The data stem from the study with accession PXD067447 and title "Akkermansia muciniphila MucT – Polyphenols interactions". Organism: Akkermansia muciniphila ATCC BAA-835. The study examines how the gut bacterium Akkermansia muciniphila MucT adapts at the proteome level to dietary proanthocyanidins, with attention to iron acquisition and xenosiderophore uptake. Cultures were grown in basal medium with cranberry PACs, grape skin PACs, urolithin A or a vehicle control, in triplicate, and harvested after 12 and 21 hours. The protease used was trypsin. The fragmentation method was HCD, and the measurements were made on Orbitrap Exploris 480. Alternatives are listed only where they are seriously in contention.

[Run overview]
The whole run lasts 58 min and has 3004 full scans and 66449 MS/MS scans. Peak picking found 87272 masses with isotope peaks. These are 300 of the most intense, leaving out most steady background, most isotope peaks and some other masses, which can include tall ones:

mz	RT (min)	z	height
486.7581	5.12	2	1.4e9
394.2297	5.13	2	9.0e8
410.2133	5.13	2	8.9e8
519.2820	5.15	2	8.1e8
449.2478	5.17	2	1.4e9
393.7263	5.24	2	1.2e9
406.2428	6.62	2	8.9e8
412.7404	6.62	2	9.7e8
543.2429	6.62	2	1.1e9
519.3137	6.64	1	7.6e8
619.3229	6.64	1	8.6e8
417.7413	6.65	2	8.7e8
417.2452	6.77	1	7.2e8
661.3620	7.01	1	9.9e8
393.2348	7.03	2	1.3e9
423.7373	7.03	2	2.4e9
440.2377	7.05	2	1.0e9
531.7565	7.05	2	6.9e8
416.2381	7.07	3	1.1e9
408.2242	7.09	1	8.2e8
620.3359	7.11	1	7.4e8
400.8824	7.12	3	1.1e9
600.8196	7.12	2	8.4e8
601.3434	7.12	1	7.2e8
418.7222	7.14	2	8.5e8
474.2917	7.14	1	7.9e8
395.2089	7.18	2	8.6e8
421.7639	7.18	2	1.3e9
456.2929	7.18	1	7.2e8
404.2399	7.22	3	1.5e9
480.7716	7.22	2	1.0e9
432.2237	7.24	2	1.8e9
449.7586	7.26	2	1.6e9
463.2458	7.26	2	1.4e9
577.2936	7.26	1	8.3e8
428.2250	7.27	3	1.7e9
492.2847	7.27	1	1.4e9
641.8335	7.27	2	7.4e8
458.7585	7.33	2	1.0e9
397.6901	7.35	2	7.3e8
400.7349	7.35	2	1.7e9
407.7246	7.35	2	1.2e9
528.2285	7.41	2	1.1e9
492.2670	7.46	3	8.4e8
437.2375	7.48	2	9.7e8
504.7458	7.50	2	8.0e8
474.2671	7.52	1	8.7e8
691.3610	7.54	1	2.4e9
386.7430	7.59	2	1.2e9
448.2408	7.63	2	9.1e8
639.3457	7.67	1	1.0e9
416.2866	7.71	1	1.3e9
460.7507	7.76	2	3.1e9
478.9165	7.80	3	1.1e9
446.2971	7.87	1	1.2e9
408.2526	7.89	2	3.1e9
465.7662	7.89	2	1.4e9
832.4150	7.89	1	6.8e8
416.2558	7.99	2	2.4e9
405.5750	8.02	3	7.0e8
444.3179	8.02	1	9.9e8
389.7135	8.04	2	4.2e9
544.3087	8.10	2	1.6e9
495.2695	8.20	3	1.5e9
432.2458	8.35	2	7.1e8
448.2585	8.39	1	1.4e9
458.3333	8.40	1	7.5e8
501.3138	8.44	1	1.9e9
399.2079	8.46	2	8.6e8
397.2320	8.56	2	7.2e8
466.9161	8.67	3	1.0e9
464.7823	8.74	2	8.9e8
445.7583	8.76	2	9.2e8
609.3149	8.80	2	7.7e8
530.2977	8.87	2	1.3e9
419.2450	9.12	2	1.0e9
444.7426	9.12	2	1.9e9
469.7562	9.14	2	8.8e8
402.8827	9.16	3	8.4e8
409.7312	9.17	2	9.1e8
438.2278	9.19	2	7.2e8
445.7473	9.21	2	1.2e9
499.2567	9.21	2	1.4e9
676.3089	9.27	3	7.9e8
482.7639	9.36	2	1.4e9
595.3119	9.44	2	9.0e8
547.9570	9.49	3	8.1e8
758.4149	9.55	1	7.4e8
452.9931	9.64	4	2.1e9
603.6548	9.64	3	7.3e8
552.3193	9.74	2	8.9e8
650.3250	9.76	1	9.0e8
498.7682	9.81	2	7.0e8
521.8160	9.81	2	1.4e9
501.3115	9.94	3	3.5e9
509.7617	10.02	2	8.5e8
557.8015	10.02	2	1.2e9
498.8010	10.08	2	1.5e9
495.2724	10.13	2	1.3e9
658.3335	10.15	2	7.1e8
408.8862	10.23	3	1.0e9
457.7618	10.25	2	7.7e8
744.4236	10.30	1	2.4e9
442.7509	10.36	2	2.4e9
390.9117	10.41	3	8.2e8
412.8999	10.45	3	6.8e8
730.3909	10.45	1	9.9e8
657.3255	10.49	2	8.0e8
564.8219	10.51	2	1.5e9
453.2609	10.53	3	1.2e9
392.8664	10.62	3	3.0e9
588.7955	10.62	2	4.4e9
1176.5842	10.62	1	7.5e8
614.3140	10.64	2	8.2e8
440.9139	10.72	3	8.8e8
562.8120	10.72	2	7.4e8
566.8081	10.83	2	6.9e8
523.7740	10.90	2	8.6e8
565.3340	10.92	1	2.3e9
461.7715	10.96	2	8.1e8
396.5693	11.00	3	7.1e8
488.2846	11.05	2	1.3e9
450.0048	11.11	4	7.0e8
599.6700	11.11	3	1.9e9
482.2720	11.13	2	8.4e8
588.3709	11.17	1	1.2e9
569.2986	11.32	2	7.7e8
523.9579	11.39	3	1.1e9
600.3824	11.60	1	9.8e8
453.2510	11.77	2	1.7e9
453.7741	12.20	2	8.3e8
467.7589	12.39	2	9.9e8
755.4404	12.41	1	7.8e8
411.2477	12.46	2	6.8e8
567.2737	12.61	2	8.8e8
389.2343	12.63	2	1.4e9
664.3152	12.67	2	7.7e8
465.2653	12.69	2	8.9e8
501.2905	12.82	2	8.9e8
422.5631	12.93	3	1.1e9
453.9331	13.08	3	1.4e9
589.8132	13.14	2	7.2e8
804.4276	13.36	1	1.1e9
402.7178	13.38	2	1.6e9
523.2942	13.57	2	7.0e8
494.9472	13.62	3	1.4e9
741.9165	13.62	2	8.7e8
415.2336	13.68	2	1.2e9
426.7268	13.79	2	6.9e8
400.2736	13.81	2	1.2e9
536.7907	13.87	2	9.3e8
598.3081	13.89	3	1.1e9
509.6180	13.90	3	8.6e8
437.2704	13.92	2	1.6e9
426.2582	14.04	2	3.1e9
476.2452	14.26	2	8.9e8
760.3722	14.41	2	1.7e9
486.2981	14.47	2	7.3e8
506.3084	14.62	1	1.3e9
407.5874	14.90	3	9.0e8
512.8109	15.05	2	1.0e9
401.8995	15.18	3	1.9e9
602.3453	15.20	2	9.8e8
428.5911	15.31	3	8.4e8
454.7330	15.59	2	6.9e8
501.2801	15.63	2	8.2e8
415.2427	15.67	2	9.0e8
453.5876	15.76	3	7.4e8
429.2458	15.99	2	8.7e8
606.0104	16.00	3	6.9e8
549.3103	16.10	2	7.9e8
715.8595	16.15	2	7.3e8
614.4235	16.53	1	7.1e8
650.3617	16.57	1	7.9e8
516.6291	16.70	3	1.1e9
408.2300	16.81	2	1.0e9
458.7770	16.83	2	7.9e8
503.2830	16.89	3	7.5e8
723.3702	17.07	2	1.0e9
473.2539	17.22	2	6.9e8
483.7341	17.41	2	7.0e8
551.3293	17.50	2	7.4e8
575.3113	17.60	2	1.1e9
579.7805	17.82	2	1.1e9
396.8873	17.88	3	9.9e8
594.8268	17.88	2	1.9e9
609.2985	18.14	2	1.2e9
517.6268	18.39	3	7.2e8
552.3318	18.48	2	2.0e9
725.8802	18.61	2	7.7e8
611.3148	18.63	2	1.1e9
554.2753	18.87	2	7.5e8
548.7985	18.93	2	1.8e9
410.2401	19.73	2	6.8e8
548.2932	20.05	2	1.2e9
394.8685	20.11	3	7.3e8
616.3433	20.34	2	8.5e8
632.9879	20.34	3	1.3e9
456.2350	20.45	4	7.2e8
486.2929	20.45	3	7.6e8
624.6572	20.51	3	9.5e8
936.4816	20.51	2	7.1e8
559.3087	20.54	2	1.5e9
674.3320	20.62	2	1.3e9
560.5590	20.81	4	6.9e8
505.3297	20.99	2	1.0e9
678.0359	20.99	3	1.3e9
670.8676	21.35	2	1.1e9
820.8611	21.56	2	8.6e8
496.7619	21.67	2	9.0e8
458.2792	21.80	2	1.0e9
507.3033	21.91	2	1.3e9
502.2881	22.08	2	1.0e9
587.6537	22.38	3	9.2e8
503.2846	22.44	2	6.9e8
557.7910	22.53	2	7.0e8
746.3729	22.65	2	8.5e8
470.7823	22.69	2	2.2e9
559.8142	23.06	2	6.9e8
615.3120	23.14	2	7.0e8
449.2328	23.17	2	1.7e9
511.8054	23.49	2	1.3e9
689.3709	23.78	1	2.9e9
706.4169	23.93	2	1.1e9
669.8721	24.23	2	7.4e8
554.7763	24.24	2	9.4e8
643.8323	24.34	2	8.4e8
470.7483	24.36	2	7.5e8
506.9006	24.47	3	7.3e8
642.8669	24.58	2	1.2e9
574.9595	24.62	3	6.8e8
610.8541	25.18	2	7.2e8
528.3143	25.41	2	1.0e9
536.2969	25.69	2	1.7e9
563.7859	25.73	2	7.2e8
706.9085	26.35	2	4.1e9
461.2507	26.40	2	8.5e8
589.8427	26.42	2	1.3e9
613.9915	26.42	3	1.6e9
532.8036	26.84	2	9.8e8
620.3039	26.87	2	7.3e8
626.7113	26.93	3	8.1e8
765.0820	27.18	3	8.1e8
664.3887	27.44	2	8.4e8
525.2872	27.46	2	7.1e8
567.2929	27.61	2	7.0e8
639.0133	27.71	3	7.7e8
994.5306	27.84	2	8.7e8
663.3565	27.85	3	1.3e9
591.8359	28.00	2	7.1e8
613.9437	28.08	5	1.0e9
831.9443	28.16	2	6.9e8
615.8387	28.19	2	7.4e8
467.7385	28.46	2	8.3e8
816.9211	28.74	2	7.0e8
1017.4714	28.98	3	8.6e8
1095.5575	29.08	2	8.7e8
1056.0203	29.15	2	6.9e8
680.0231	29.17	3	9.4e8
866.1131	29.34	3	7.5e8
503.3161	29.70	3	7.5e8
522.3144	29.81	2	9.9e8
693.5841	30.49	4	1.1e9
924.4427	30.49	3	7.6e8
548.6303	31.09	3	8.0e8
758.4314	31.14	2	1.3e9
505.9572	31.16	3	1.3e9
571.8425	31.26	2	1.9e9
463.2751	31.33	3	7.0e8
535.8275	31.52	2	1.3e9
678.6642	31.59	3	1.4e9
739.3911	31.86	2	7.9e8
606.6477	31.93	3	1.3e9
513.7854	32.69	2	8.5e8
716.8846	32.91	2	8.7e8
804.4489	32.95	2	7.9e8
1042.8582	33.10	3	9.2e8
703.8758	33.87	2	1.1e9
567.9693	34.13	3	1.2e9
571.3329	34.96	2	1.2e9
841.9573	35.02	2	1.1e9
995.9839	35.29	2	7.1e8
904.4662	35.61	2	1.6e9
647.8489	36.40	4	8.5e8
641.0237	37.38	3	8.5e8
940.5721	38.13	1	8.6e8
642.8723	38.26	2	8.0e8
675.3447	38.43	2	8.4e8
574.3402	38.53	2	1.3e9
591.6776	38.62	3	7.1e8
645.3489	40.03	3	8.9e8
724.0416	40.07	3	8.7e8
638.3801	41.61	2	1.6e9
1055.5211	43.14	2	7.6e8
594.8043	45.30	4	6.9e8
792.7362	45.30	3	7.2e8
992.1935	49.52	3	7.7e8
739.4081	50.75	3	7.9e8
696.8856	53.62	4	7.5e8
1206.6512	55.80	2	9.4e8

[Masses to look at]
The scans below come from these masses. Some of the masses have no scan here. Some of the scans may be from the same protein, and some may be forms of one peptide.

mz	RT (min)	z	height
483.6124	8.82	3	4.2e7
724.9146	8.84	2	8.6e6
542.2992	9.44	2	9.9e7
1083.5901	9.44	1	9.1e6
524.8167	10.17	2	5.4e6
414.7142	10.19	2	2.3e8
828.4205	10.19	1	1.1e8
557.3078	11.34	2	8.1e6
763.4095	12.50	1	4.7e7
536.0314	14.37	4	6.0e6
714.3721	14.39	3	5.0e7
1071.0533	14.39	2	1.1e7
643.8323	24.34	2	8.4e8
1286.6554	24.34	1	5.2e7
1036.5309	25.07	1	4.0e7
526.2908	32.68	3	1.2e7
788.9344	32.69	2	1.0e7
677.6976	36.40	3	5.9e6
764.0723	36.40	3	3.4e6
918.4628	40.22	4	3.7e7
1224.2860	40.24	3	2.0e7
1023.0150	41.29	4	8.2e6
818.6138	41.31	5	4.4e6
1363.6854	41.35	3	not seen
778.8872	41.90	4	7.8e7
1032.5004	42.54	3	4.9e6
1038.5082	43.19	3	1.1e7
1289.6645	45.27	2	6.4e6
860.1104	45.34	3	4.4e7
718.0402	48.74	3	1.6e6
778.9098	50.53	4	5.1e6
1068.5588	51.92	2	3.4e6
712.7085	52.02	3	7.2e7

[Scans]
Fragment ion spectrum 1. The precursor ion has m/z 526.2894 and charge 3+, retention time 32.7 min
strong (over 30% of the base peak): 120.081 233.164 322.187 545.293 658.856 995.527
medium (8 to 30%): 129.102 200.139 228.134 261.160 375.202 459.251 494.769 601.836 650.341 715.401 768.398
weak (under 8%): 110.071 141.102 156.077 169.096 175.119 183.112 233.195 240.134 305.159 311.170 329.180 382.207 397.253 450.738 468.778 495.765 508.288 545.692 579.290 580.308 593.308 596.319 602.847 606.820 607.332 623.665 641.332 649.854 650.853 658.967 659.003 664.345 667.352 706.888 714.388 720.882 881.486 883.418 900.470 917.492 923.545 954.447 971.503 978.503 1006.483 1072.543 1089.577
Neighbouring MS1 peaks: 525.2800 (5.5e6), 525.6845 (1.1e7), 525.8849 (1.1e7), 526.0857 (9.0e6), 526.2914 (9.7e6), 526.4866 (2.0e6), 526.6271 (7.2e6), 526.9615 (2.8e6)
Ion assignments:
mz,ion
175.119,y1+
322.187,y2+
917.492,y7+
459.251,y7++
494.769,y8++
1089.577,y9+
545.293,y9++
601.836,y10++
658.856,y11++
715.401,y12++
261.160,b2+
375.202,b3+
305.159,y2-NH3+
900.470,y7-NH3+
450.738,y7-NH3++
971.503,y8-NH3+
1072.543,y9-NH3+
649.854,y11-H2O++
650.341,y11-NH3++
706.888,y12-NH3++
233.164,a2+
141.102,int. AP-CO
169.096,int. AP
200.139,int. IN-CO
228.134,int. IN
311.170,int. NIT-H2O
329.180,int. NIT
120.081,immonium F
Peptide matches:
  FINITAPNIRDFR, 99%

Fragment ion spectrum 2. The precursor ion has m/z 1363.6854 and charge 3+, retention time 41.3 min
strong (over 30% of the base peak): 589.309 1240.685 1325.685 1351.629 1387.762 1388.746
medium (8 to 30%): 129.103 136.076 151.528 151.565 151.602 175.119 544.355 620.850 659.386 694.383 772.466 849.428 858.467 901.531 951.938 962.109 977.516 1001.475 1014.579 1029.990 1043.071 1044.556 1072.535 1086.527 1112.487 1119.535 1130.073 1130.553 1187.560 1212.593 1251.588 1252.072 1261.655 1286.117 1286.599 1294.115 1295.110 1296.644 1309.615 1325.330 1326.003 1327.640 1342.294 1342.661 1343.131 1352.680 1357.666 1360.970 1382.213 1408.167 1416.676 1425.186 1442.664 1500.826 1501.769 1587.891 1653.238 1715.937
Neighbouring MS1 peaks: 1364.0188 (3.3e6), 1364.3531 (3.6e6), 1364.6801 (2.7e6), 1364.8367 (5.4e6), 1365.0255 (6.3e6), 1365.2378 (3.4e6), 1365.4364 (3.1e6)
Ion assignments:
mz,ion
175.119,y1+
544.355,y4+
659.386,y5+
772.466,y6+
1014.579,y8+
1240.685,y10+
620.850,y10++
1387.762,y11+
694.383,y11++
1500.826,y12+
1587.891,y13+
1715.937,y14+
858.467,y14++
1044.556,y18++
1296.644,y23++
1382.213,y25++
589.309,b5+
849.428,b7+
977.516,b8+
951.938,b17++
1001.475,b18++
1029.990,b19++
1086.527,b20++
1187.560,b22++
1251.588,b23++
1295.110,b24++
1351.629,b25++
1425.186,b26++
1309.615,b11-NH3+
1286.117,b24-H2O++
1286.599,b24-NH3++
1342.661,b25-H2O++
1343.131,b25-NH3++
1416.676,b26-NH3++
1357.666,parent-H2O+++
136.076,immonium Y
Peptide matches:
  DFRGLPYKSFDGNGNYAVGISDQSIFPEIELDQIKR, 99%

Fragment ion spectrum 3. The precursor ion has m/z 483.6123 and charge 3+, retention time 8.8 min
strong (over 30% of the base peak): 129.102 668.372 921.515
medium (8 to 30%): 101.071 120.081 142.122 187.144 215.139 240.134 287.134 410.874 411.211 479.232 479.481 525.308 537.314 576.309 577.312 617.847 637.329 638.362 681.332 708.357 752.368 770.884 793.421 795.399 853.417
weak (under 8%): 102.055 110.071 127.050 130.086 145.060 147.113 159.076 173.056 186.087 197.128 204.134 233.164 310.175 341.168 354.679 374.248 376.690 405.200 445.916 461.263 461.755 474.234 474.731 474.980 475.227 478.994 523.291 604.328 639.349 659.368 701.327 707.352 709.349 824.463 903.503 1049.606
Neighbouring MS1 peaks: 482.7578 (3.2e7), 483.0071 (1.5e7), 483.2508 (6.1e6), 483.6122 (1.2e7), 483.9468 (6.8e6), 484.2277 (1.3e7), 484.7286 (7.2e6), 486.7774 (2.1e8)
Ion assignments:
mz,ion
147.113,y1+
374.248,y3+
537.314,y4+
638.362,y5+
824.463,y7+
921.515,y8+
461.263,y8++
1049.606,y9+
525.308,y9++
617.847,y11++
668.372,y12++
445.916,y12+++
215.139,b2+
129.102,y1-H2O+
130.086,y1-NH3+
903.503,y8-H2O+
659.368,y12-H2O++
197.128,b2-H2O+
187.144,a2+
159.076,int. TG
186.087,int. GQ
287.134,int. TGQ
101.071,immonium Q
Peptide matches:
  ITGQKPSVTYARK, 99%

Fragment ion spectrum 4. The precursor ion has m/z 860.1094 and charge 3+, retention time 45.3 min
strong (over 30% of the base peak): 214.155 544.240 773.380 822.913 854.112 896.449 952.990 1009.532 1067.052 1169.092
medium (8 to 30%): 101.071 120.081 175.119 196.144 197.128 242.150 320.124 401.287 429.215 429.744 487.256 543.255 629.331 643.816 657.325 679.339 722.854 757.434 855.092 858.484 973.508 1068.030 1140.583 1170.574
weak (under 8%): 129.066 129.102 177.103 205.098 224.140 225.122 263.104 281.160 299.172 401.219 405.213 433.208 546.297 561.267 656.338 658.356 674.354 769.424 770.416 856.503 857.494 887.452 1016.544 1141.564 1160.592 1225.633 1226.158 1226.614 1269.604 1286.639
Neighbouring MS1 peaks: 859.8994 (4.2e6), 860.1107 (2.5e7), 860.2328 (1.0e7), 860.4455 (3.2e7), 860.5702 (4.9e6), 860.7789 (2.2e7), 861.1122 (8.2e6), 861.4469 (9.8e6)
Ion assignments:
mz,ion
175.119,y1+
401.287,y3+
858.484,y7+
429.744,y7++
973.508,y8+
487.256,y8++
1286.639,y11+
643.816,y11++
679.339,y12++
722.854,y13++
773.380,y14++
822.913,y15++
896.449,y16++
952.990,y17++
1009.532,y18++
1067.052,y19++
1140.583,y20++
1169.092,y21++
1225.633,y22++
242.150,b2+
299.172,b3+
561.267,b5+
674.354,b6+
1269.604,y11-NH3+
224.140,b2-H2O+
225.122,b2-NH3+
281.160,b3-H2O+
429.215,b4-NH3+
543.255,b5-H2O+
544.240,b5-NH3+
656.338,b6-H2O+
657.325,b6-NH3+
769.424,b7-H2O+
770.416,b7-NH3+
1016.544,b9-NH3+
101.071,a1+
214.155,a2+
854.112,parent-H2O+++
177.103,int. GF-CO
205.098,int. GF
263.104,int. FD
320.124,int. GFD
433.208,int. IGFD
120.081,immonium F
Peptide matches:
  QIGFDIIFVTSAPTDDEGRDLLR, 99%

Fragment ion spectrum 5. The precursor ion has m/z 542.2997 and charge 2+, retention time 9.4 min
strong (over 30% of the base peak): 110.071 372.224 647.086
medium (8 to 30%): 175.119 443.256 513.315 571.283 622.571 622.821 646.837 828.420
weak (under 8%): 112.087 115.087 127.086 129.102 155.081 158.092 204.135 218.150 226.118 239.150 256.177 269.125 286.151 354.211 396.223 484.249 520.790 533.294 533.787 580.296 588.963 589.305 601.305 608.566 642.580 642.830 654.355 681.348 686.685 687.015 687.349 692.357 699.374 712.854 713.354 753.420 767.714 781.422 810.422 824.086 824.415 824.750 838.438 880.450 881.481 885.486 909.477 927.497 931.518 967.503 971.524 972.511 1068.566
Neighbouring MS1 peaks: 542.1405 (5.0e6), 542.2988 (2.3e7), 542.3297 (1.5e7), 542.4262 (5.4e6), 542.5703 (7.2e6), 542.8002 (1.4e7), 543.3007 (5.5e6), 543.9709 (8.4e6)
Ion assignments:
mz,ion
175.119,y1+
513.315,y5+
699.374,y7+
828.420,y8+
256.177,b2+
571.283,b5+
781.422,b7+
838.438,b8+
909.477,b9+
158.092,y1-NH3+
967.503,y9-NH3+
484.249,y9-NH3++
239.150,b2-NH3+
753.420,a7+
881.481,a9+
533.294,parent-H2O++
533.787,parent-NH3++
112.087,immonium R-NH3
Peptide matches:
  VREGEPLGAR, 99%

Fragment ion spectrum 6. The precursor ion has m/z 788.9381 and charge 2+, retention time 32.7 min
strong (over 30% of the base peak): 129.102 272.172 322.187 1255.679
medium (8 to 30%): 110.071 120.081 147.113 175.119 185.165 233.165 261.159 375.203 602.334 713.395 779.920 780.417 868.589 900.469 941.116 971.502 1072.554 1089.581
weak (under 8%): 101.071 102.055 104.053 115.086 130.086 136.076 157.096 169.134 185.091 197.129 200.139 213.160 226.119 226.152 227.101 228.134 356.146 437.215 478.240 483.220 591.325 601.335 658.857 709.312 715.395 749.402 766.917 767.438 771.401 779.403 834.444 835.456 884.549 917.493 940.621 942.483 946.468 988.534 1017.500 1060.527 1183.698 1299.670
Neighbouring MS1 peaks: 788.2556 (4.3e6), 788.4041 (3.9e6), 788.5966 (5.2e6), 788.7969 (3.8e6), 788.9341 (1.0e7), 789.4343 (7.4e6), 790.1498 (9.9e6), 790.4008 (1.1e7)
Same neutral mass as scan 1, in a different charge state and at about the same time. Shared peaks include scan 1's b2+, b3+, y1+, y2+, y7+, y9+, y11++ and y12++.
Ion assignments:
mz,ion
175.119,y1+
322.187,y2+
437.215,y3+
917.493,y7+
988.534,y8+
1089.581,y9+
658.857,y11++
715.395,y12++
261.159,b2+
375.203,b3+
1255.679,b11+
900.469,y7-NH3+
971.502,y8-NH3+
1072.554,y9-NH3+
1299.670,y11-NH3+
233.165,a2+
780.417,parent-NH3++
200.139,int. IN-CO
228.134,int. IN
120.081,immonium F
Peptide matches:
  FINITAPNIRDFR, 99%

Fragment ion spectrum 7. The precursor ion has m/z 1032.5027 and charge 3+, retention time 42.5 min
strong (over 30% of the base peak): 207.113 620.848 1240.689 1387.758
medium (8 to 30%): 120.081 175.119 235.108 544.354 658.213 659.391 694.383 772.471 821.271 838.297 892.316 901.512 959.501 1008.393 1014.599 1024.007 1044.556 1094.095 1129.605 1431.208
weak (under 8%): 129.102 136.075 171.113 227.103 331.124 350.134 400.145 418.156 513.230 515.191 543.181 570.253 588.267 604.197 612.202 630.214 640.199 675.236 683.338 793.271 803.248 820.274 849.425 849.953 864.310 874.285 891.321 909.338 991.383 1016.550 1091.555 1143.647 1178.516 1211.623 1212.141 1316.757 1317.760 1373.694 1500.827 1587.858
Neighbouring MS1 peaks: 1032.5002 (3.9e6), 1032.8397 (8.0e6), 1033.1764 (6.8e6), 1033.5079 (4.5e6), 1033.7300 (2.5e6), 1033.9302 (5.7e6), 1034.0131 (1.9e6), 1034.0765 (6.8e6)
Against scan 2, the neutral mass is about 993.55 Da lighter. Shared peaks include scan 2's y8+, y10+, y10++, y11+, y11++, y12+, y13+ and y18++.
Ion assignments:
mz,ion
175.119,y1+
544.354,y4+
659.391,y5+
772.471,y6+
901.512,y7+
1014.599,y8+
1143.647,y9+
1240.689,y10+
620.848,y10++
1387.758,y11+
694.383,y11++
1500.827,y12+
1587.858,y13+
959.501,y16++
1044.556,y18++
1094.095,y19++
1129.605,y20++
1373.694,y25++
1431.208,y26++
235.108,b2+
350.134,b3+
675.236,b7+
838.297,b8+
909.338,b9+
1008.393,b10+
1178.516,b12+
849.953,y14-NH3++
543.181,b6-H2O+
658.213,b7-NH3+
820.274,b8-H2O+
821.271,b8-NH3+
891.321,b9-H2O+
892.316,b9-NH3+
991.383,b10-NH3+
207.113,a2+
171.113,int. AV
227.103,int. PE
331.124,int. SDQ
418.156,int. SDQS
120.081,immonium F
136.075,immonium Y
Peptide matches:
  SFDGN[Ammonia-loss]GNYAVGISDQSIFPEIELDQIKR, 50%
  SFDGNGN[Ammonia-loss]YAVGISDQSIFPEIELDQIKR, 20%

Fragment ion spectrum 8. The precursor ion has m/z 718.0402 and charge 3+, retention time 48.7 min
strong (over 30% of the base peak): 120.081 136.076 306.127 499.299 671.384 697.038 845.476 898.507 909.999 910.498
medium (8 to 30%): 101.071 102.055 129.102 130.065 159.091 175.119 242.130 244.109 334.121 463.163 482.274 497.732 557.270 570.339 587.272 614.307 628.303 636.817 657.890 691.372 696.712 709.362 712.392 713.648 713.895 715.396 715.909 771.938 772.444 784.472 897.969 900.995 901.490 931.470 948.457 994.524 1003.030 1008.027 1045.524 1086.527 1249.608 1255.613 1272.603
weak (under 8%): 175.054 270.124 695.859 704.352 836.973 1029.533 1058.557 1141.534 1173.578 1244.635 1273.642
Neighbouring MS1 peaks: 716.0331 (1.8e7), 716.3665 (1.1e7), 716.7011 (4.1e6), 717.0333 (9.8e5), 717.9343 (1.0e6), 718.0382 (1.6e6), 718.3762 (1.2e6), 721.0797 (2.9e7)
Ion assignments:
mz,ion
175.119,y1+
499.299,y4+
570.339,y5+
671.384,y6+
784.472,y7+
898.507,y8+
657.890,y11++
715.396,y12++
771.938,y13++
845.476,y14++
909.999,y15++
1003.030,y16++
334.121,b2+
463.163,b3+
497.732,b7++
1141.534,b8+
482.274,y4-NH3+
836.973,y14-NH3++
900.995,y15-H2O++
901.490,y15-NH3++
994.524,y16-NH3++
270.124,b2-CH4SO+
306.127,a2+
696.712,parent-CH4SO+++
102.055,immonium E
120.081,immonium F
159.091,immonium W
772.444,y13++ M+1
910.498,y15++ M+1
Peptide matches:
  M[Oxidation]WEFLDRFINITAPNIR, 99%

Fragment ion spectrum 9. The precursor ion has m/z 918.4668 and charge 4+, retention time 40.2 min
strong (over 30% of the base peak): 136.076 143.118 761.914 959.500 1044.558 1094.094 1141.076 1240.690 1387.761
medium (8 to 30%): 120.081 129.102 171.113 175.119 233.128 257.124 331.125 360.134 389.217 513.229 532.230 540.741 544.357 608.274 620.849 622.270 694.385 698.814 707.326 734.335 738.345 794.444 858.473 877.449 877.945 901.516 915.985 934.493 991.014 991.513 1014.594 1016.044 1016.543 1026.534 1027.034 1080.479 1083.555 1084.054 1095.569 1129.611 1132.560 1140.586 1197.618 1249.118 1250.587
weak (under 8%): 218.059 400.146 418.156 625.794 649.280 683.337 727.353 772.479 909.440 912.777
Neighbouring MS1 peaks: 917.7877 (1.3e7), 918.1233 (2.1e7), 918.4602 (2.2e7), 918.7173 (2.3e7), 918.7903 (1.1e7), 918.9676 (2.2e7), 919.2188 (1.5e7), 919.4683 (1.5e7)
Relative to scan 2, this peptide measures about 418.20 Da lighter. The peaks in common include scan 2's y6+, y8+, y10+, y10++, y11+, y11++, y14++ and y18++. Moved by the same mass: that scan's b5+ to 171.113 (b2+ here).
Ion assignments:
mz,ion
175.119,y1+
544.357,y4+
772.479,y6+
901.516,y7+
1014.594,y8+
1240.690,y10+
620.849,y10++
1387.761,y11+
694.385,y11++
794.444,y13++
858.473,y14++
915.985,y15++
959.500,y16++
1016.044,y17++
1044.558,y18++
1094.094,y19++
1129.611,y20++
171.113,b2+
1250.587,b12+
625.794,b12++
707.326,b13++
698.814,b13-NH3++
734.335,b14-NH3++
143.118,a2+
331.125,int. SDQ
389.217,int. PYK
418.156,int. SDQS
738.345,int. PYKSFD
120.081,immonium F
136.076,immonium Y
1016.543,y17++ M+1
Peptide matches:
  GLPYKSFDGNGNYAVGISDQSIFPEIELDQIKR, 99%

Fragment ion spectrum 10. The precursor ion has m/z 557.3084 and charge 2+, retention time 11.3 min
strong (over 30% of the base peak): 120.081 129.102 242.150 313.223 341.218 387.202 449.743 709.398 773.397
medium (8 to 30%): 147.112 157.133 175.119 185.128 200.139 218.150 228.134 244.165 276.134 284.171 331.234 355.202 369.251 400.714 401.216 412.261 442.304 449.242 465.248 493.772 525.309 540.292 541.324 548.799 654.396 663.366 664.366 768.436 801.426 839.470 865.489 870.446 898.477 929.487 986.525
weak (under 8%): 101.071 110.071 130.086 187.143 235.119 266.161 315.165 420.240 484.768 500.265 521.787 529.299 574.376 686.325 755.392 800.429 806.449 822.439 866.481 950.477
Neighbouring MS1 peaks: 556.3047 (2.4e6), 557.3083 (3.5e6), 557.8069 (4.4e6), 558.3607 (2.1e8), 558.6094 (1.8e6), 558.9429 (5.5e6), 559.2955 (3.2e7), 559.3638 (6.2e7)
Ion assignments:
mz,ion
147.112,y1+
244.165,y2+
773.397,y6+
387.202,y6++
929.487,y8+
465.248,y8++
521.787,y9++
185.128,b2+
242.150,b3+
341.218,b4+
870.446,b8+
129.102,y1-H2O+
130.086,y1-NH3+
709.398,y6-CH4SO+
755.392,y6-H2O+
355.202,y6-CH4SO++
865.489,y8-CH4SO+
806.449,b8-CH4SO+
950.477,b9-NH3+
157.133,a2+
313.223,a4+
525.309,parent-CH4SO++
548.799,parent-NH3++
500.265,int. VPM[Oxidation]R
Peptide matches:
  ALGVPM[Oxidation]REPK, 99%

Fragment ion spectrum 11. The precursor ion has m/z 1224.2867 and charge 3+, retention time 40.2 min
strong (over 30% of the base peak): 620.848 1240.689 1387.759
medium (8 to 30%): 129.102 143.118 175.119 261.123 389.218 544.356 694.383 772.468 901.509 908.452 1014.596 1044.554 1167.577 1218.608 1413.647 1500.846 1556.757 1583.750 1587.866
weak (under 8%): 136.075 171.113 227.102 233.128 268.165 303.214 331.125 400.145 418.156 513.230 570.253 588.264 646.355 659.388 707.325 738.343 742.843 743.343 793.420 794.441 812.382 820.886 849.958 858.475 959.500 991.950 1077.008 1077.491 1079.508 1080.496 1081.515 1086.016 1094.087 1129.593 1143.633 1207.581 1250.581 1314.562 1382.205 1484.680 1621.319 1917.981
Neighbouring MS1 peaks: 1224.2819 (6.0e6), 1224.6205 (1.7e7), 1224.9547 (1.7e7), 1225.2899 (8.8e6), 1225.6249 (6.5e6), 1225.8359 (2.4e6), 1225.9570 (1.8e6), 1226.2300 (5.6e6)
The same neutral mass as scan 9, at another charge and at about the same time. Recurring here: that scan's y10++, y11+, y11++, y13++, y14++, y16++, y18++ and y19++.
Ion assignments:
mz,ion
175.119,y1+
303.214,y2+
544.356,y4+
659.388,y5+
772.468,y6+
901.509,y7+
1014.596,y8+
1143.633,y9+
1240.689,y10+
620.848,y10++
1387.759,y11+
694.383,y11++
1500.846,y12+
1587.866,y13+
794.441,y13++
858.475,y14++
1917.981,y16+
959.500,y16++
1044.554,y18++
1094.087,y19++
1382.205,y25++
1556.757,y28++
1167.577,y31+++
171.113,b2+
268.165,b3+
646.355,b6+
793.420,b7+
908.452,b8+
1079.508,b10+
1250.581,b12+
1413.647,b13+
707.325,b13++
1484.680,b14+
742.843,b14++
1583.750,b15+
820.886,b16++
849.958,y14-NH3++
812.382,b16-NH3++
1077.008,b21-H2O++
1077.491,b21-NH3++
143.118,a2+
1218.608,parent-NH3+++
227.102,int. PE
233.128,int. PY-CO
261.123,int. PY
331.125,int. SDQ
389.218,int. PYK
418.156,int. SDQS
738.343,int. PYKSFD
136.075,immonium Y
743.343,b14++ M+1
Peptide matches:
  GLPYKSFDGNGNYAVGISDQSIFPEIELDQIKR, 99%

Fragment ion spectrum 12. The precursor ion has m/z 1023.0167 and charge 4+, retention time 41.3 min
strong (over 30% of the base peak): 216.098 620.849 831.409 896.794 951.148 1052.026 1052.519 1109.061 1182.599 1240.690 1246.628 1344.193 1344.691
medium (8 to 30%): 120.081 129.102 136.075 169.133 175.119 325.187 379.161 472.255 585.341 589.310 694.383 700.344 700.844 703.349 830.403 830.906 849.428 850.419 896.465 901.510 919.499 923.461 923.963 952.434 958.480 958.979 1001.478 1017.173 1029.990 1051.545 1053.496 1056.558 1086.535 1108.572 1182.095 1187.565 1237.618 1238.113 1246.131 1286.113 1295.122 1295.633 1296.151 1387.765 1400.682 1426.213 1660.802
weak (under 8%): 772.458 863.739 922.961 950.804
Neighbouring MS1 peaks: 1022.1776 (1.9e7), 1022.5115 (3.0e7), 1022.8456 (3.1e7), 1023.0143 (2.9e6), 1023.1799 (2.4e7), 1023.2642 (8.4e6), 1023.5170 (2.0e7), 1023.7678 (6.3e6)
Same neutral mass as scan 2, at another charge and at about the same time. The peaks in common include that scan's b19++, b20++, b22++, y1+, y10+, y10++, y11+ and y11++.
Ion assignments:
mz,ion
175.119,y1+
901.510,y7+
1240.690,y10+
620.849,y10++
1387.765,y11+
694.383,y11++
589.310,b5+
849.428,b7+
1001.478,b18++
1029.990,b19++
1086.535,b20++
1187.565,b22++
863.739,b24+++
1344.691,y24-H2O++
831.409,b7-H2O+
1286.113,b24-H2O++
120.081,immonium F
136.075,immonium Y
Peptide matches:
  DFRGLPYKSFDGNGNYAVGISDQSIFPEIELDQIKR, 90%

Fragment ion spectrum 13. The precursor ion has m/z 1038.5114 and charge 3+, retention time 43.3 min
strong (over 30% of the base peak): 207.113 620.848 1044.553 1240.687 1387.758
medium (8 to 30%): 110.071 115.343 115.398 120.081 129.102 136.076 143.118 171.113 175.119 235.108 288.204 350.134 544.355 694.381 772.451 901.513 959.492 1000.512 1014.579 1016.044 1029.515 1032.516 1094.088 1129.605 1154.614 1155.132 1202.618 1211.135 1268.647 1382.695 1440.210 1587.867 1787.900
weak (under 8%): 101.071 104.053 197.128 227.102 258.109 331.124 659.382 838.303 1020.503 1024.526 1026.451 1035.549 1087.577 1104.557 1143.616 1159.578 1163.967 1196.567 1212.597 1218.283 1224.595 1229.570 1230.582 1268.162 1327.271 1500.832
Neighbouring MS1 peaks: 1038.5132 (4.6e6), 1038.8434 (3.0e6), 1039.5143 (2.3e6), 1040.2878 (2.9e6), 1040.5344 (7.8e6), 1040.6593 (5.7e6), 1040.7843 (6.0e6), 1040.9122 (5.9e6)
Compared with scan 9, this peptide measures about 557.33 Da lighter. Recurring here: scan 9's y10++, y11+, y11++, y16++, y17++, y18++, y19++ and y20++.
Ion assignments:
mz,ion
175.119,y1+
544.355,y4+
659.382,y5+
901.513,y7+
1014.579,y8+
1240.687,y10+
620.848,y10++
1387.758,y11+
694.381,y11++
1500.832,y12+
1587.867,y13+
959.492,y16++
1016.044,y17++
1044.553,y18++
1094.088,y19++
1129.605,y20++
1211.135,y21++
1268.162,y22++
1382.695,y25++
1440.210,y26++
235.108,b2+
350.134,b3+
1035.549,y18-H2O++
1202.618,y21-NH3++
838.303,b8-H2O+
207.113,a2+
1032.516,parent-H2O+++
143.118,int. AV-CO
171.113,int. AV
227.102,int. PE
331.124,int. SDQ
101.071,immonium Q
120.081,immonium F
136.076,immonium Y
Peptide matches:
  SFDGN[Deamidated]GNYAVGISDQSIFPEIELDQIKR, 70%
  SFDGNGN[Deamidated]YAVGISDQSIFPEIELDQIKR, 25%

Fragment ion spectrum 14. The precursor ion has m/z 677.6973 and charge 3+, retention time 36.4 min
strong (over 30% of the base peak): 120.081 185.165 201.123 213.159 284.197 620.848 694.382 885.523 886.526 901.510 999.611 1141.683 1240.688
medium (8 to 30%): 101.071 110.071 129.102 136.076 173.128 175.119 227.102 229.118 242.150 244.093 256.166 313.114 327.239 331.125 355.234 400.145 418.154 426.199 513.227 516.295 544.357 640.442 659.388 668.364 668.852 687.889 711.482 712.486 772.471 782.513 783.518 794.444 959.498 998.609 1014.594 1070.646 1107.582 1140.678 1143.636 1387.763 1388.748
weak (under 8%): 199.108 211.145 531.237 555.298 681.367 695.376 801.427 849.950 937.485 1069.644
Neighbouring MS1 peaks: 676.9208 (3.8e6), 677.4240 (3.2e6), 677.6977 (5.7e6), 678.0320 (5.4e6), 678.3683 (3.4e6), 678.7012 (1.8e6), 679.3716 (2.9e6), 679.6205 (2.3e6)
Relative to scan 9, the neutral mass is about 1639.77 Da lighter. The peaks in common include that scan's y7+, y8+, y10+, y10++, y11+, y11++, y13++ and y16++.
Ion assignments:
mz,ion
175.119,y1+
544.357,y4+
659.388,y5+
772.471,y6+
901.510,y7+
1014.594,y8+
1143.636,y9+
1240.688,y10+
620.848,y10++
1387.763,y11+
694.382,y11++
794.444,y13++
959.498,y16++
201.123,b2+
531.237,b5+
849.950,y14-NH3++
426.199,b4-H2O+
513.227,b5-H2O+
173.128,a2+
199.108,int. PE-CO
227.102,int. PE
229.118,int. LD
242.150,int. QI
244.093,int. DQ
313.114,int. SDQ-H2O
331.125,int. SDQ
418.154,int. SDQS
101.071,immonium Q
120.081,immonium F
Peptide matches:
  ISDQSIFPEIELDQIKR, 99%

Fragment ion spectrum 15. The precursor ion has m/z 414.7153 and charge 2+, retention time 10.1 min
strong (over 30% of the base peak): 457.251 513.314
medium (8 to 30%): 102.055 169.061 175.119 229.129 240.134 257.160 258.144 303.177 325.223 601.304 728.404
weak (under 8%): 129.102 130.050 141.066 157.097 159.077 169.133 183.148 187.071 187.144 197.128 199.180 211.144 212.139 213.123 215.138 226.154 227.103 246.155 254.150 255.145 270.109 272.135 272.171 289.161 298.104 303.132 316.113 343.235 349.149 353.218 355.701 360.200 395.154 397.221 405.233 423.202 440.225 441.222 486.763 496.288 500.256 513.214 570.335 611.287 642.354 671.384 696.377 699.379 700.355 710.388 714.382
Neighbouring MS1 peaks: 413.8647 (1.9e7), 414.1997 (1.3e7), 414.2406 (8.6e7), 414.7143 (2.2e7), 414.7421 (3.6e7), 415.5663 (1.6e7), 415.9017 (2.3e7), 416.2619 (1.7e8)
Against scan 5, the neutral mass is about 255.17 Da lighter. The peaks in common include scan 5's y1+, y5+ and y7+. Moved by the same mass: that scan's b5+ to 316.113 (b3+ here).
Ion assignments:
mz,ion
175.119,y1+
246.155,y2+
303.177,y3+
513.314,y5+
257.160,y5++
642.354,y6+
699.379,y7+
187.071,b2+
316.113,b3+
229.129,y2-NH3+
496.288,y5-NH3+
169.061,b2-H2O+
298.104,b3-H2O+
395.154,b4-H2O+
102.055,a1+
159.077,a2+
Peptide matches:
  EGEPLGAR, 99%
Further peaks fit a co-eluting peptide: VGTIPANR (2+), giving b2+ 157.097, b3+ 258.144, y2+ 289.161, y3+ 360.200, y4+ 457.251, y5+ 570.335, y6+ 671.384, y7+ 728.404

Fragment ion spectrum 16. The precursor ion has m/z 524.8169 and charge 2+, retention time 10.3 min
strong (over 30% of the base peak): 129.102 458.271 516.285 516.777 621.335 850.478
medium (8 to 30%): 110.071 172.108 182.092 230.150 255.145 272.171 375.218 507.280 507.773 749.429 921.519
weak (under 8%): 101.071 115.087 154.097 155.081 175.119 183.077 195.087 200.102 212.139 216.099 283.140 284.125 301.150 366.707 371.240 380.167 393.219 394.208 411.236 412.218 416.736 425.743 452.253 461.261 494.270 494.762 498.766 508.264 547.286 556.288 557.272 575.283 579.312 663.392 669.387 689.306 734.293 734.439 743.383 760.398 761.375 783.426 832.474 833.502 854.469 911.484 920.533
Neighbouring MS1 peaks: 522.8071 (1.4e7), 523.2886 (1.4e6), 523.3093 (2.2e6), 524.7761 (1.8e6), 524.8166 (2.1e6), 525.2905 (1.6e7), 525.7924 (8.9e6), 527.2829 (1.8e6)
Ion assignments:
mz,ion
175.119,y1+
663.392,y5+
734.439,y6+
833.502,y7+
920.533,y8+
452.253,y8-NH3++
Peptide matches:
  KSVANFKVR, 90%
Further peaks fit a co-eluting peptide: HGANPHFLR (2+), giving b2+ 195.087, b4+ 380.167, y5+ 669.387, y6+ 783.426, y7+ 854.469, y8+ 911.484

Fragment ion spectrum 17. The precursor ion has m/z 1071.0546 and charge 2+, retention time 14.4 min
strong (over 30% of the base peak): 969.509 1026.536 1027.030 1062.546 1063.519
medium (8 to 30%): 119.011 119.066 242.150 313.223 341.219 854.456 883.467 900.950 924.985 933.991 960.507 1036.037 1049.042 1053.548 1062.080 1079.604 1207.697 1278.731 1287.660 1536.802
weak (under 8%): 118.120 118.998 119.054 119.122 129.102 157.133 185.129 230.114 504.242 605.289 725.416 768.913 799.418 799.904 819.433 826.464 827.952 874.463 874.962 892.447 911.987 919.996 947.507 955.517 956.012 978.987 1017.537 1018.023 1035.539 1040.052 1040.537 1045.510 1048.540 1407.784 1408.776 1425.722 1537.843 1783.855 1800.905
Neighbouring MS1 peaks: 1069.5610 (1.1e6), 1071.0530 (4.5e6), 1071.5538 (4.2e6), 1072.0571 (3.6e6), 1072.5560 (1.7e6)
Relative to scan 10, this peptide measures about 1027.49 Da heavier. Shared peaks include that scan's b2+, b3+ and b4+. Shifted by that mass, divided by the ion's charge: that scan's y6+ to 1800.905 (y16+ here), y6++ to 900.950 (y16++ here), y8++ to 978.987 (y18++ here), y9++ to 1035.539 (y19++ here).
Ion assignments:
mz,ion
504.242,y5+
605.289,y6+
1287.660,y12+
1800.905,y16+
900.950,y16++
978.987,y18++
1035.539,y19++
185.129,b2+
242.150,b3+
341.219,b4+
725.416,b7+
854.456,b8+
1079.604,b10+
1207.697,b11+
1278.731,b12+
1407.784,b13+
768.913,b14++
819.433,b15++
883.467,b16++
933.991,b17++
969.509,b18++
1026.536,b19++
1783.855,y16-NH3+
892.447,y16-NH3++
1027.030,y19-NH3++
874.463,b16-H2O++
874.962,b16-NH3++
924.985,b17-H2O++
960.507,b18-H2O++
1017.537,b19-H2O++
1018.023,b19-NH3++
157.133,a2+
313.223,a4+
826.464,a8+
1062.546,parent-NH3++
230.114,int. TQ
1036.037,y19++ M+1
1408.776,b13+ M+1
Peptide matches:
  ALGVPMREPKKAEETQTANA, 99%

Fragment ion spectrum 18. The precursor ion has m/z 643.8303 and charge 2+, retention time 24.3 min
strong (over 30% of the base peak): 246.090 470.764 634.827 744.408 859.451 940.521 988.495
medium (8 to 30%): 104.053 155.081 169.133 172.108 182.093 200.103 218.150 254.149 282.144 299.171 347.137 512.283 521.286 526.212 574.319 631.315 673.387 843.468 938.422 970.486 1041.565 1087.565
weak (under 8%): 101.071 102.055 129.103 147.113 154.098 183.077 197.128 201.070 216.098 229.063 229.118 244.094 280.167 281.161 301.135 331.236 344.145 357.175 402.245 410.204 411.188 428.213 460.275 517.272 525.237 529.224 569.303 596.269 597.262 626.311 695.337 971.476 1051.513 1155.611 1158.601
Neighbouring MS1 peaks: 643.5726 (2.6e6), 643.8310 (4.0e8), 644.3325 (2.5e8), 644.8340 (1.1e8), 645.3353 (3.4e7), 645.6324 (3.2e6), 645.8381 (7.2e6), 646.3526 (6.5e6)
Ion assignments:
mz,ion
147.113,y1+
218.150,y2+
331.236,y3+
460.275,y4+
574.319,y5+
673.387,y6+
859.451,y8+
988.495,y9+
1087.565,y10+
1158.601,y11+
200.103,b2+
299.171,b3+
428.213,b4+
129.103,y1-H2O+
970.486,y9-H2O+
971.476,y9-NH3+
182.093,b2-H2O+
183.077,b2-NH3+
281.161,b3-H2O+
282.144,b3-NH3+
410.204,b4-H2O+
411.188,b4-NH3+
526.212,b5-NH3+
596.269,b6-H2O+
695.337,b7-H2O+
938.422,b9-H2O+
1051.513,b10-H2O+
101.071,a1+
172.108,a2+
634.827,parent-H2O++
216.098,int. NE-CO
229.118,int. VE
244.094,int. NE
344.145,int. VED
357.175,int. NEI
102.055,immonium E
Peptide matches:
  QAVEDAVNEIAK, 90%

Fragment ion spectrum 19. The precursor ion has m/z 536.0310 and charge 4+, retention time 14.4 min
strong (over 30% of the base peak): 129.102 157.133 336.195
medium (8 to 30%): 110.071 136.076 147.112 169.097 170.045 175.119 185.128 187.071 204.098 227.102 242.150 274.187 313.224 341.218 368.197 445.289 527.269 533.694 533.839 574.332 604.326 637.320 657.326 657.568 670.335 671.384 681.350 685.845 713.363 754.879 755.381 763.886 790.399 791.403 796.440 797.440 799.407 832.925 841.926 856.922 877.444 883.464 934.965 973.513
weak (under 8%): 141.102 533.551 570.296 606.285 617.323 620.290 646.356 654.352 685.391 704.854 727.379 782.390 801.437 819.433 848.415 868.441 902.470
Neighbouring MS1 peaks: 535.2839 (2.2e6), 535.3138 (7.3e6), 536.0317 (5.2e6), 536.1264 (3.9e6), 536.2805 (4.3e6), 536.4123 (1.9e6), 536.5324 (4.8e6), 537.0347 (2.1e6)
Same neutral mass as scan 17, at another charge and at about the same time. The peaks in common include scan 17's b2+, b3+, b4+, b15++ and b16++.
Ion assignments:
mz,ion
204.098,y2+
185.128,b2+
242.150,b3+
341.218,b4+
819.433,b15++
883.464,b16++
187.071,y2-NH3+
157.133,a2+
313.224,a4+
Peptide matches:
  ALGVPMREPKKAEETQTANA, 90%

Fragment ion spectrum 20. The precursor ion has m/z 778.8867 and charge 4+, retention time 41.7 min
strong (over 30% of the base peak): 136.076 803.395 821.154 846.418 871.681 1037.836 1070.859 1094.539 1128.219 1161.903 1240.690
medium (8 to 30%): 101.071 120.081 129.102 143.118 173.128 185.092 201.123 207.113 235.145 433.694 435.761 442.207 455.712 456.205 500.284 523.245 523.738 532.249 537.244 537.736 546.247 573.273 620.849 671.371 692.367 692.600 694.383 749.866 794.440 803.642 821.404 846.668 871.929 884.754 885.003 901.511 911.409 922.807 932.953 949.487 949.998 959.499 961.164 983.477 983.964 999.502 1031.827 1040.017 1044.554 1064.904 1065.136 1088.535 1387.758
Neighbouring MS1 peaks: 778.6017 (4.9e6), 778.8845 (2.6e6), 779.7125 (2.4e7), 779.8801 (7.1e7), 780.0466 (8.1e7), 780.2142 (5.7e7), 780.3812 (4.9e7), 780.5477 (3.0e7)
Against scan 9, this peptide measures about 558.32 Da lighter. Shared peaks include that scan's y7+, y10+, y10++, y11+, y11++, y13++, y16++ and y18++.
Ion assignments:
mz,ion
901.511,y7+
1240.690,y10+
620.849,y10++
1387.758,y11+
694.383,y11++
794.440,y13++
959.499,y16++
1044.554,y18++
207.113,a2+
101.071,immonium Q
120.081,immonium F
136.076,immonium Y
Peptide matches:
  SFDGNGNYAVGISDQSIFPEIELDQIKR, 60%

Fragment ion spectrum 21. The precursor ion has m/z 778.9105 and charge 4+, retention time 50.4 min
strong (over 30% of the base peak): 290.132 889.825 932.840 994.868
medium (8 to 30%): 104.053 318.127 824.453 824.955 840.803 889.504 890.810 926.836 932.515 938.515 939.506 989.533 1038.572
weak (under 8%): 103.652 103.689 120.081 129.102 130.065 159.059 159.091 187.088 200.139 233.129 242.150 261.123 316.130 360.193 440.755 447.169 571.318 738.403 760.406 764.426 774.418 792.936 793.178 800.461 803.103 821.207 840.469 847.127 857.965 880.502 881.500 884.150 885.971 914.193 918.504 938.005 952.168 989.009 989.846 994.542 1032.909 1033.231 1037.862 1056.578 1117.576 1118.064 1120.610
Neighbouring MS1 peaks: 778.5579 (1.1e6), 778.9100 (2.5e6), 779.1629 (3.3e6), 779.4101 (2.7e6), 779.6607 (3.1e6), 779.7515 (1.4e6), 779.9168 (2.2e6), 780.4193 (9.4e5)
Ion assignments:
mz,ion
880.502,y7+
440.755,y7++
738.403,y12++
824.453,y14++
938.005,y16++
994.542,y17++
764.426,y19+++
840.469,y21+++
889.504,y22+++
932.515,y23+++
318.127,b2+
447.169,b3+
129.102,y1-H2O+
290.132,a2+
774.418,parent-H2O++++
104.053,immonium M
120.081,immonium F
159.091,immonium W
824.955,y14++ M+1
Peptide matches:
  MWEFLDRFINITAPNIRDFRGLPYK, 90%

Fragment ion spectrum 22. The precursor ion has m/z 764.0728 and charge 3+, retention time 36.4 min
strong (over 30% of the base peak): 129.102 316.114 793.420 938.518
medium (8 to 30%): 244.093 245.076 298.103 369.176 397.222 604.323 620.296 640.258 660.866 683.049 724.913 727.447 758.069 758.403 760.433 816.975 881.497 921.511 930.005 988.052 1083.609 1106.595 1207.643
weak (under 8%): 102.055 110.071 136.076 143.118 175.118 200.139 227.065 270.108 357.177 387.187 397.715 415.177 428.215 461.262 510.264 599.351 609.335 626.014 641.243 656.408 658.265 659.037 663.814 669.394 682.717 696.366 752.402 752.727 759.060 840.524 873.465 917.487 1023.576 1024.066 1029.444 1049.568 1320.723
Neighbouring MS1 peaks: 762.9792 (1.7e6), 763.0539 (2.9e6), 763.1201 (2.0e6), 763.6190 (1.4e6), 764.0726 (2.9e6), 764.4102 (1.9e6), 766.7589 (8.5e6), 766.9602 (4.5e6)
Ion assignments:
mz,ion
175.118,y1+
510.264,y4+
609.335,y5+
696.366,y6+
793.420,y7+
921.511,y8+
461.262,y8++
1049.568,y9+
1106.595,y10+
1207.643,y11+
604.323,y11++
1320.723,y12+
660.866,y12++
724.913,y13++
760.433,y14++
816.975,y15++
881.497,y16++
938.518,y17++
988.052,y18++
659.037,y18+++
1023.576,y19++
682.717,y19+++
245.076,b2+
316.114,b3+
415.177,b4+
658.265,b6+
930.005,y17-NH3++
227.065,b2-H2O+
298.103,b3-H2O+
640.258,b6-H2O+
641.243,b6-NH3+
102.055,a1+
387.187,a4+
758.069,parent-H2O+++
758.403,parent-NH3+++
200.139,int. AK
244.093,int. NE
357.177,int. NEI
428.215,int. NEIA
136.076,immonium Y
683.049,y19+++ M+1
Peptide matches:
  EDAVNEIAKITGQKPSVTYAR, 99%

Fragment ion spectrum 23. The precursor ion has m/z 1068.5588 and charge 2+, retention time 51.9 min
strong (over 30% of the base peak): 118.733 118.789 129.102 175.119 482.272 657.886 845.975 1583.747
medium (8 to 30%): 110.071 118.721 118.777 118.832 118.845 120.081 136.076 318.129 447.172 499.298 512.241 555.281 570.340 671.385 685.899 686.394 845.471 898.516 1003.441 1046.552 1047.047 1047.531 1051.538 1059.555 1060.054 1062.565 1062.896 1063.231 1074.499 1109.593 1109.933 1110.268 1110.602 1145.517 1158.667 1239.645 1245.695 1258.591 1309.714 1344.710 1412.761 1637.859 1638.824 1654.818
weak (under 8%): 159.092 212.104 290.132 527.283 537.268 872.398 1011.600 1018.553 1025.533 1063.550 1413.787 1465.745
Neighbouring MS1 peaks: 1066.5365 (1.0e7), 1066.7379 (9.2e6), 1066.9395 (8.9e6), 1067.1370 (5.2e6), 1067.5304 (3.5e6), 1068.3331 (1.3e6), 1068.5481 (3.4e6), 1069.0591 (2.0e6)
Against scan 8, this peptide measures about 16.00 Da lighter. Shared peaks include scan 8's y1+, y4+, y5+, y6+, y8+, y11++ and y14++. Shifted by that mass: that scan's b2+ to 318.129, b3+ to 447.172.
Ion assignments:
mz,ion
175.119,y1+
499.298,y4+
570.340,y5+
671.385,y6+
898.516,y8+
1011.600,y9+
1158.667,y10+
657.886,y11++
845.471,y14++
318.129,b2+
447.172,b3+
1465.745,b11+
482.272,y4-NH3+
1412.761,y12-NH3+
290.132,a2+
1059.555,parent-H2O++
1060.054,parent-NH3++
120.081,immonium F
159.092,immonium W
845.975,y14++ M+1
Peptide matches:
  MWEFLDRFINITAPNIR, 99%

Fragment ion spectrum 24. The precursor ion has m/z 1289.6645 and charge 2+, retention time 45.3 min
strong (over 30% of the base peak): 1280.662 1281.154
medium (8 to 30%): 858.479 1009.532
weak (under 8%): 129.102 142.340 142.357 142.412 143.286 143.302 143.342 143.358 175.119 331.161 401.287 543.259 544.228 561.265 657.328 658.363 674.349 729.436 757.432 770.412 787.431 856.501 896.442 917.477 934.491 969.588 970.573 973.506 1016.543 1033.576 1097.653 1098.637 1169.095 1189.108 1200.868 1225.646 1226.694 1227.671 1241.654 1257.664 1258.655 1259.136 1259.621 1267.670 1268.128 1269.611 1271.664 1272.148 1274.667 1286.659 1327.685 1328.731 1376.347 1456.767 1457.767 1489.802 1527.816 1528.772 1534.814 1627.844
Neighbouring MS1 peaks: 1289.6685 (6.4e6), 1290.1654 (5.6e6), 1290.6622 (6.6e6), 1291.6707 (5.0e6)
The same neutral mass as scan 4, in a different charge state and at about the same time. Recurring here: that scan's y3+, y7+, y8+, y11+, y16++, y18++, y21++ and y22++.
Ion assignments:
mz,ion
175.119,y1+
401.287,y3+
729.436,y6+
858.479,y7+
973.506,y8+
1286.659,y11+
896.442,y16++
1009.532,y18++
1169.095,y21++
1225.646,y22++
561.265,b5+
674.349,b6+
787.431,b7+
934.491,b8+
1033.576,b9+
1269.611,y11-NH3+
543.259,b5-H2O+
657.328,b6-NH3+
770.412,b7-NH3+
917.477,b8-NH3+
1016.543,b9-NH3+
1274.667,b12-H2O+
1280.662,parent-H2O++
1281.154,parent-NH3++
Peptide matches:
  QIGFDIIFVTSAPTDDEGRDLLR, 99%

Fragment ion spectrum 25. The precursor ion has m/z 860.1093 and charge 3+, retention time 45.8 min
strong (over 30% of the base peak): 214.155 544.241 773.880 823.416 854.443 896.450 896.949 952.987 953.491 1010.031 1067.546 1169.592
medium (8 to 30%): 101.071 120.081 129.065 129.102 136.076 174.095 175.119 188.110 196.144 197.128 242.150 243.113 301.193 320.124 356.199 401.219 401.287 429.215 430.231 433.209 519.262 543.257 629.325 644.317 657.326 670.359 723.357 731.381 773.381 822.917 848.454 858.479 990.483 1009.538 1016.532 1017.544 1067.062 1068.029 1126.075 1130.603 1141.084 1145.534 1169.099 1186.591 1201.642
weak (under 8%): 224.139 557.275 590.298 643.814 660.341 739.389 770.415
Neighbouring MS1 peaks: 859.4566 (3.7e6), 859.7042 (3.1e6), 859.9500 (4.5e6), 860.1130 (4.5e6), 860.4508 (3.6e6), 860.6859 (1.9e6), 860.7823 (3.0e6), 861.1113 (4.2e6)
The same precursor as scan 4. Shared peaks include that scan's y11++, y14++, y15++, y16++, y17++, y18++, y19++ and y21++.
Ion assignments:
mz,ion
175.119,y1+
401.287,y3+
858.479,y7+
643.814,y11++
773.381,y14++
822.917,y15++
896.450,y16++
952.987,y17++
1009.538,y18++
1067.062,y19++
1169.099,y21++
242.150,b2+
224.139,b2-H2O+
429.215,b4-NH3+
543.257,b5-H2O+
544.241,b5-NH3+
657.326,b6-NH3+
770.415,b7-NH3+
1016.532,b9-NH3+
101.071,a1+
214.155,a2+
854.443,parent-NH3+++
320.124,int. GFD
433.209,int. IGFD
120.081,immonium F
644.317,y11++ M+1
773.880,y14++ M+1
823.416,y15++ M+1
896.949,y16++ M+1
953.491,y17++ M+1
1017.544,b9-NH3+ M+1
Peptide matches:
  QIGFDIIFVTSAPTDDEGRDLLR, 99%

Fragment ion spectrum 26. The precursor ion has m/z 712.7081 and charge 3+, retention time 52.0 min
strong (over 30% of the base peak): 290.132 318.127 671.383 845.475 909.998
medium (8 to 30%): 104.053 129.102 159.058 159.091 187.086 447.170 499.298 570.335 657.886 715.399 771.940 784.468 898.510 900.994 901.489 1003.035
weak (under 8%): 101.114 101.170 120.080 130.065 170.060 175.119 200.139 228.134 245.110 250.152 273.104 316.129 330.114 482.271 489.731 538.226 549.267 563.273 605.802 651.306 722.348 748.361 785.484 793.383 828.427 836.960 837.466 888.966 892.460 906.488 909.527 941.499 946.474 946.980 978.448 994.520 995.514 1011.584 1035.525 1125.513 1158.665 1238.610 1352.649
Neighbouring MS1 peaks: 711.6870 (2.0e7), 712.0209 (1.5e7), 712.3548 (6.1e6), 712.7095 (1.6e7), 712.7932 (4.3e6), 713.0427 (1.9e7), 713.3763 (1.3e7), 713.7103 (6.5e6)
Same neutral mass as scan 23, in a different charge state and at about the same time. Shared peaks include scan 23's y1+, y4+, y5+, y6+, y8+, y10+, y11++ and y14++.
Ion assignments:
mz,ion
175.119,y1+
499.298,y4+
250.152,y4++
570.335,y5+
671.383,y6+
784.468,y7+
898.510,y8+
1158.665,y10+
657.886,y11++
715.399,y12++
771.940,y13++
845.475,y14++
909.998,y15++
1003.035,y16++
318.127,b2+
447.170,b3+
978.448,b7+
489.731,b7++
1125.513,b8+
1238.610,b9+
1352.649,b10+
482.271,y4-NH3+
836.960,y14-NH3++
900.994,y15-H2O++
901.489,y15-NH3++
994.520,y16-NH3++
290.132,a2+
200.139,int. IN-CO
228.134,int. IN
316.129,int. WE
104.053,immonium M
120.080,immonium F
159.091,immonium W
837.466,y14-NH3++ M+1
Peptide matches:
  MWEFLDRFINITAPNIR, 99%
Further peaks fit a co-eluting peptide: HAEEALAAVLESIKEGVKESGKVQIIGFGTFATK (5+), giving b5+ 538.226, b6+ 651.306, b7+ 722.348, b8+ 793.383, y8+ 828.427

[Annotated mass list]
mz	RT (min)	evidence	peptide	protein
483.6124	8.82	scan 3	ITGQKPSVTYARK	rplE
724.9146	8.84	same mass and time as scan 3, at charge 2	ITGQKPSVTYARK	rplE
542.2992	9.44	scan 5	VREGEPLGAR	rplE
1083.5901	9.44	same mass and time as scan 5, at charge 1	VREGEPLGAR	rplE
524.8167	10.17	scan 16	KSVANFKVR	rplE
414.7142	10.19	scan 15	EGEPLGAR	rplE
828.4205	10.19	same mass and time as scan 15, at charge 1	EGEPLGAR	rplE
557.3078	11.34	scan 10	ALGVPM[Oxidation]REPK	rplE
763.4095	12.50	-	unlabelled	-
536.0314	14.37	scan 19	ALGVPMREPKKAEETQTANA	rplE
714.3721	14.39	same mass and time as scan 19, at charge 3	ALGVPMREPKKAEETQTANA	rplE
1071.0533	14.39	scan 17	ALGVPMREPKKAEETQTANA	rplE
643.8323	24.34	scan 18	QAVEDAVNEIAK	rplE
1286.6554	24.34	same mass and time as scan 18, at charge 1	QAVEDAVNEIAK	rplE
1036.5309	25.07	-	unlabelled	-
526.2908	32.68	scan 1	FINITAPNIRDFR	rplE
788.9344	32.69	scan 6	FINITAPNIRDFR	rplE
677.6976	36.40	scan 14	ISDQSIFPEIELDQIKR	rplE
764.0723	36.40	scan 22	EDAVNEIAKITGQKPSVTYAR	rplE
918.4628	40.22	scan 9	GLPYKSFDGNGNYAVGISDQSIFPEIELDQIKR	rplE
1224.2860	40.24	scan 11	GLPYKSFDGNGNYAVGISDQSIFPEIELDQIKR	rplE
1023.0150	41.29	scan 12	DFRGLPYKSFDGNGNYAVGISDQSIFPEIELDQIKR	rplE
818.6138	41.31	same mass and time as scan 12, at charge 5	DFRGLPYKSFDGNGNYAVGISDQSIFPEIELDQIKR	rplE
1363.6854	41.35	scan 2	DFRGLPYKSFDGNGNYAVGISDQSIFPEIELDQIKR	rplE
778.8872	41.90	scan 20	SFDGNGNYAVGISDQSIFPEIELDQIKR (uncertain)	rplE, if the peptide is right
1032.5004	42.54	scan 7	SFDGN[Ammonia-loss]GNYAVGISDQSIFPEIELDQIKR (uncertain)	rplE, if the peptide is right
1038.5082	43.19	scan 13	SFDGN[Deamidated]GNYAVGISDQSIFPEIELDQIKR (site uncertain)	rplE
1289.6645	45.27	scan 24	QIGFDIIFVTSAPTDDEGRDLLR	rplE
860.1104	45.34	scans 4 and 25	QIGFDIIFVTSAPTDDEGRDLLR	rplE
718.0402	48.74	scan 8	M[Oxidation]WEFLDRFINITAPNIR	rplE
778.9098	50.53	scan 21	MWEFLDRFINITAPNIRDFRGLPYK	rplE
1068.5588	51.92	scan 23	MWEFLDRFINITAPNIR	rplE
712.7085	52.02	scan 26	MWEFLDRFINITAPNIR	rplE

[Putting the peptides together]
- Scans 1, 2, 3, 4, 5, 6, 8, 9, 10, 11, 12, 13, 14, 15, 16, 17, 18, 19, 21, 22, 23, 24, 25 and 26: 16 peptides of Large ribosomal subunit protein uL5 (rplE, B2UQM3). These scans cover residues 50-90 and 98-193 of its 193 residues. Scans 7 and 20 may belong here too.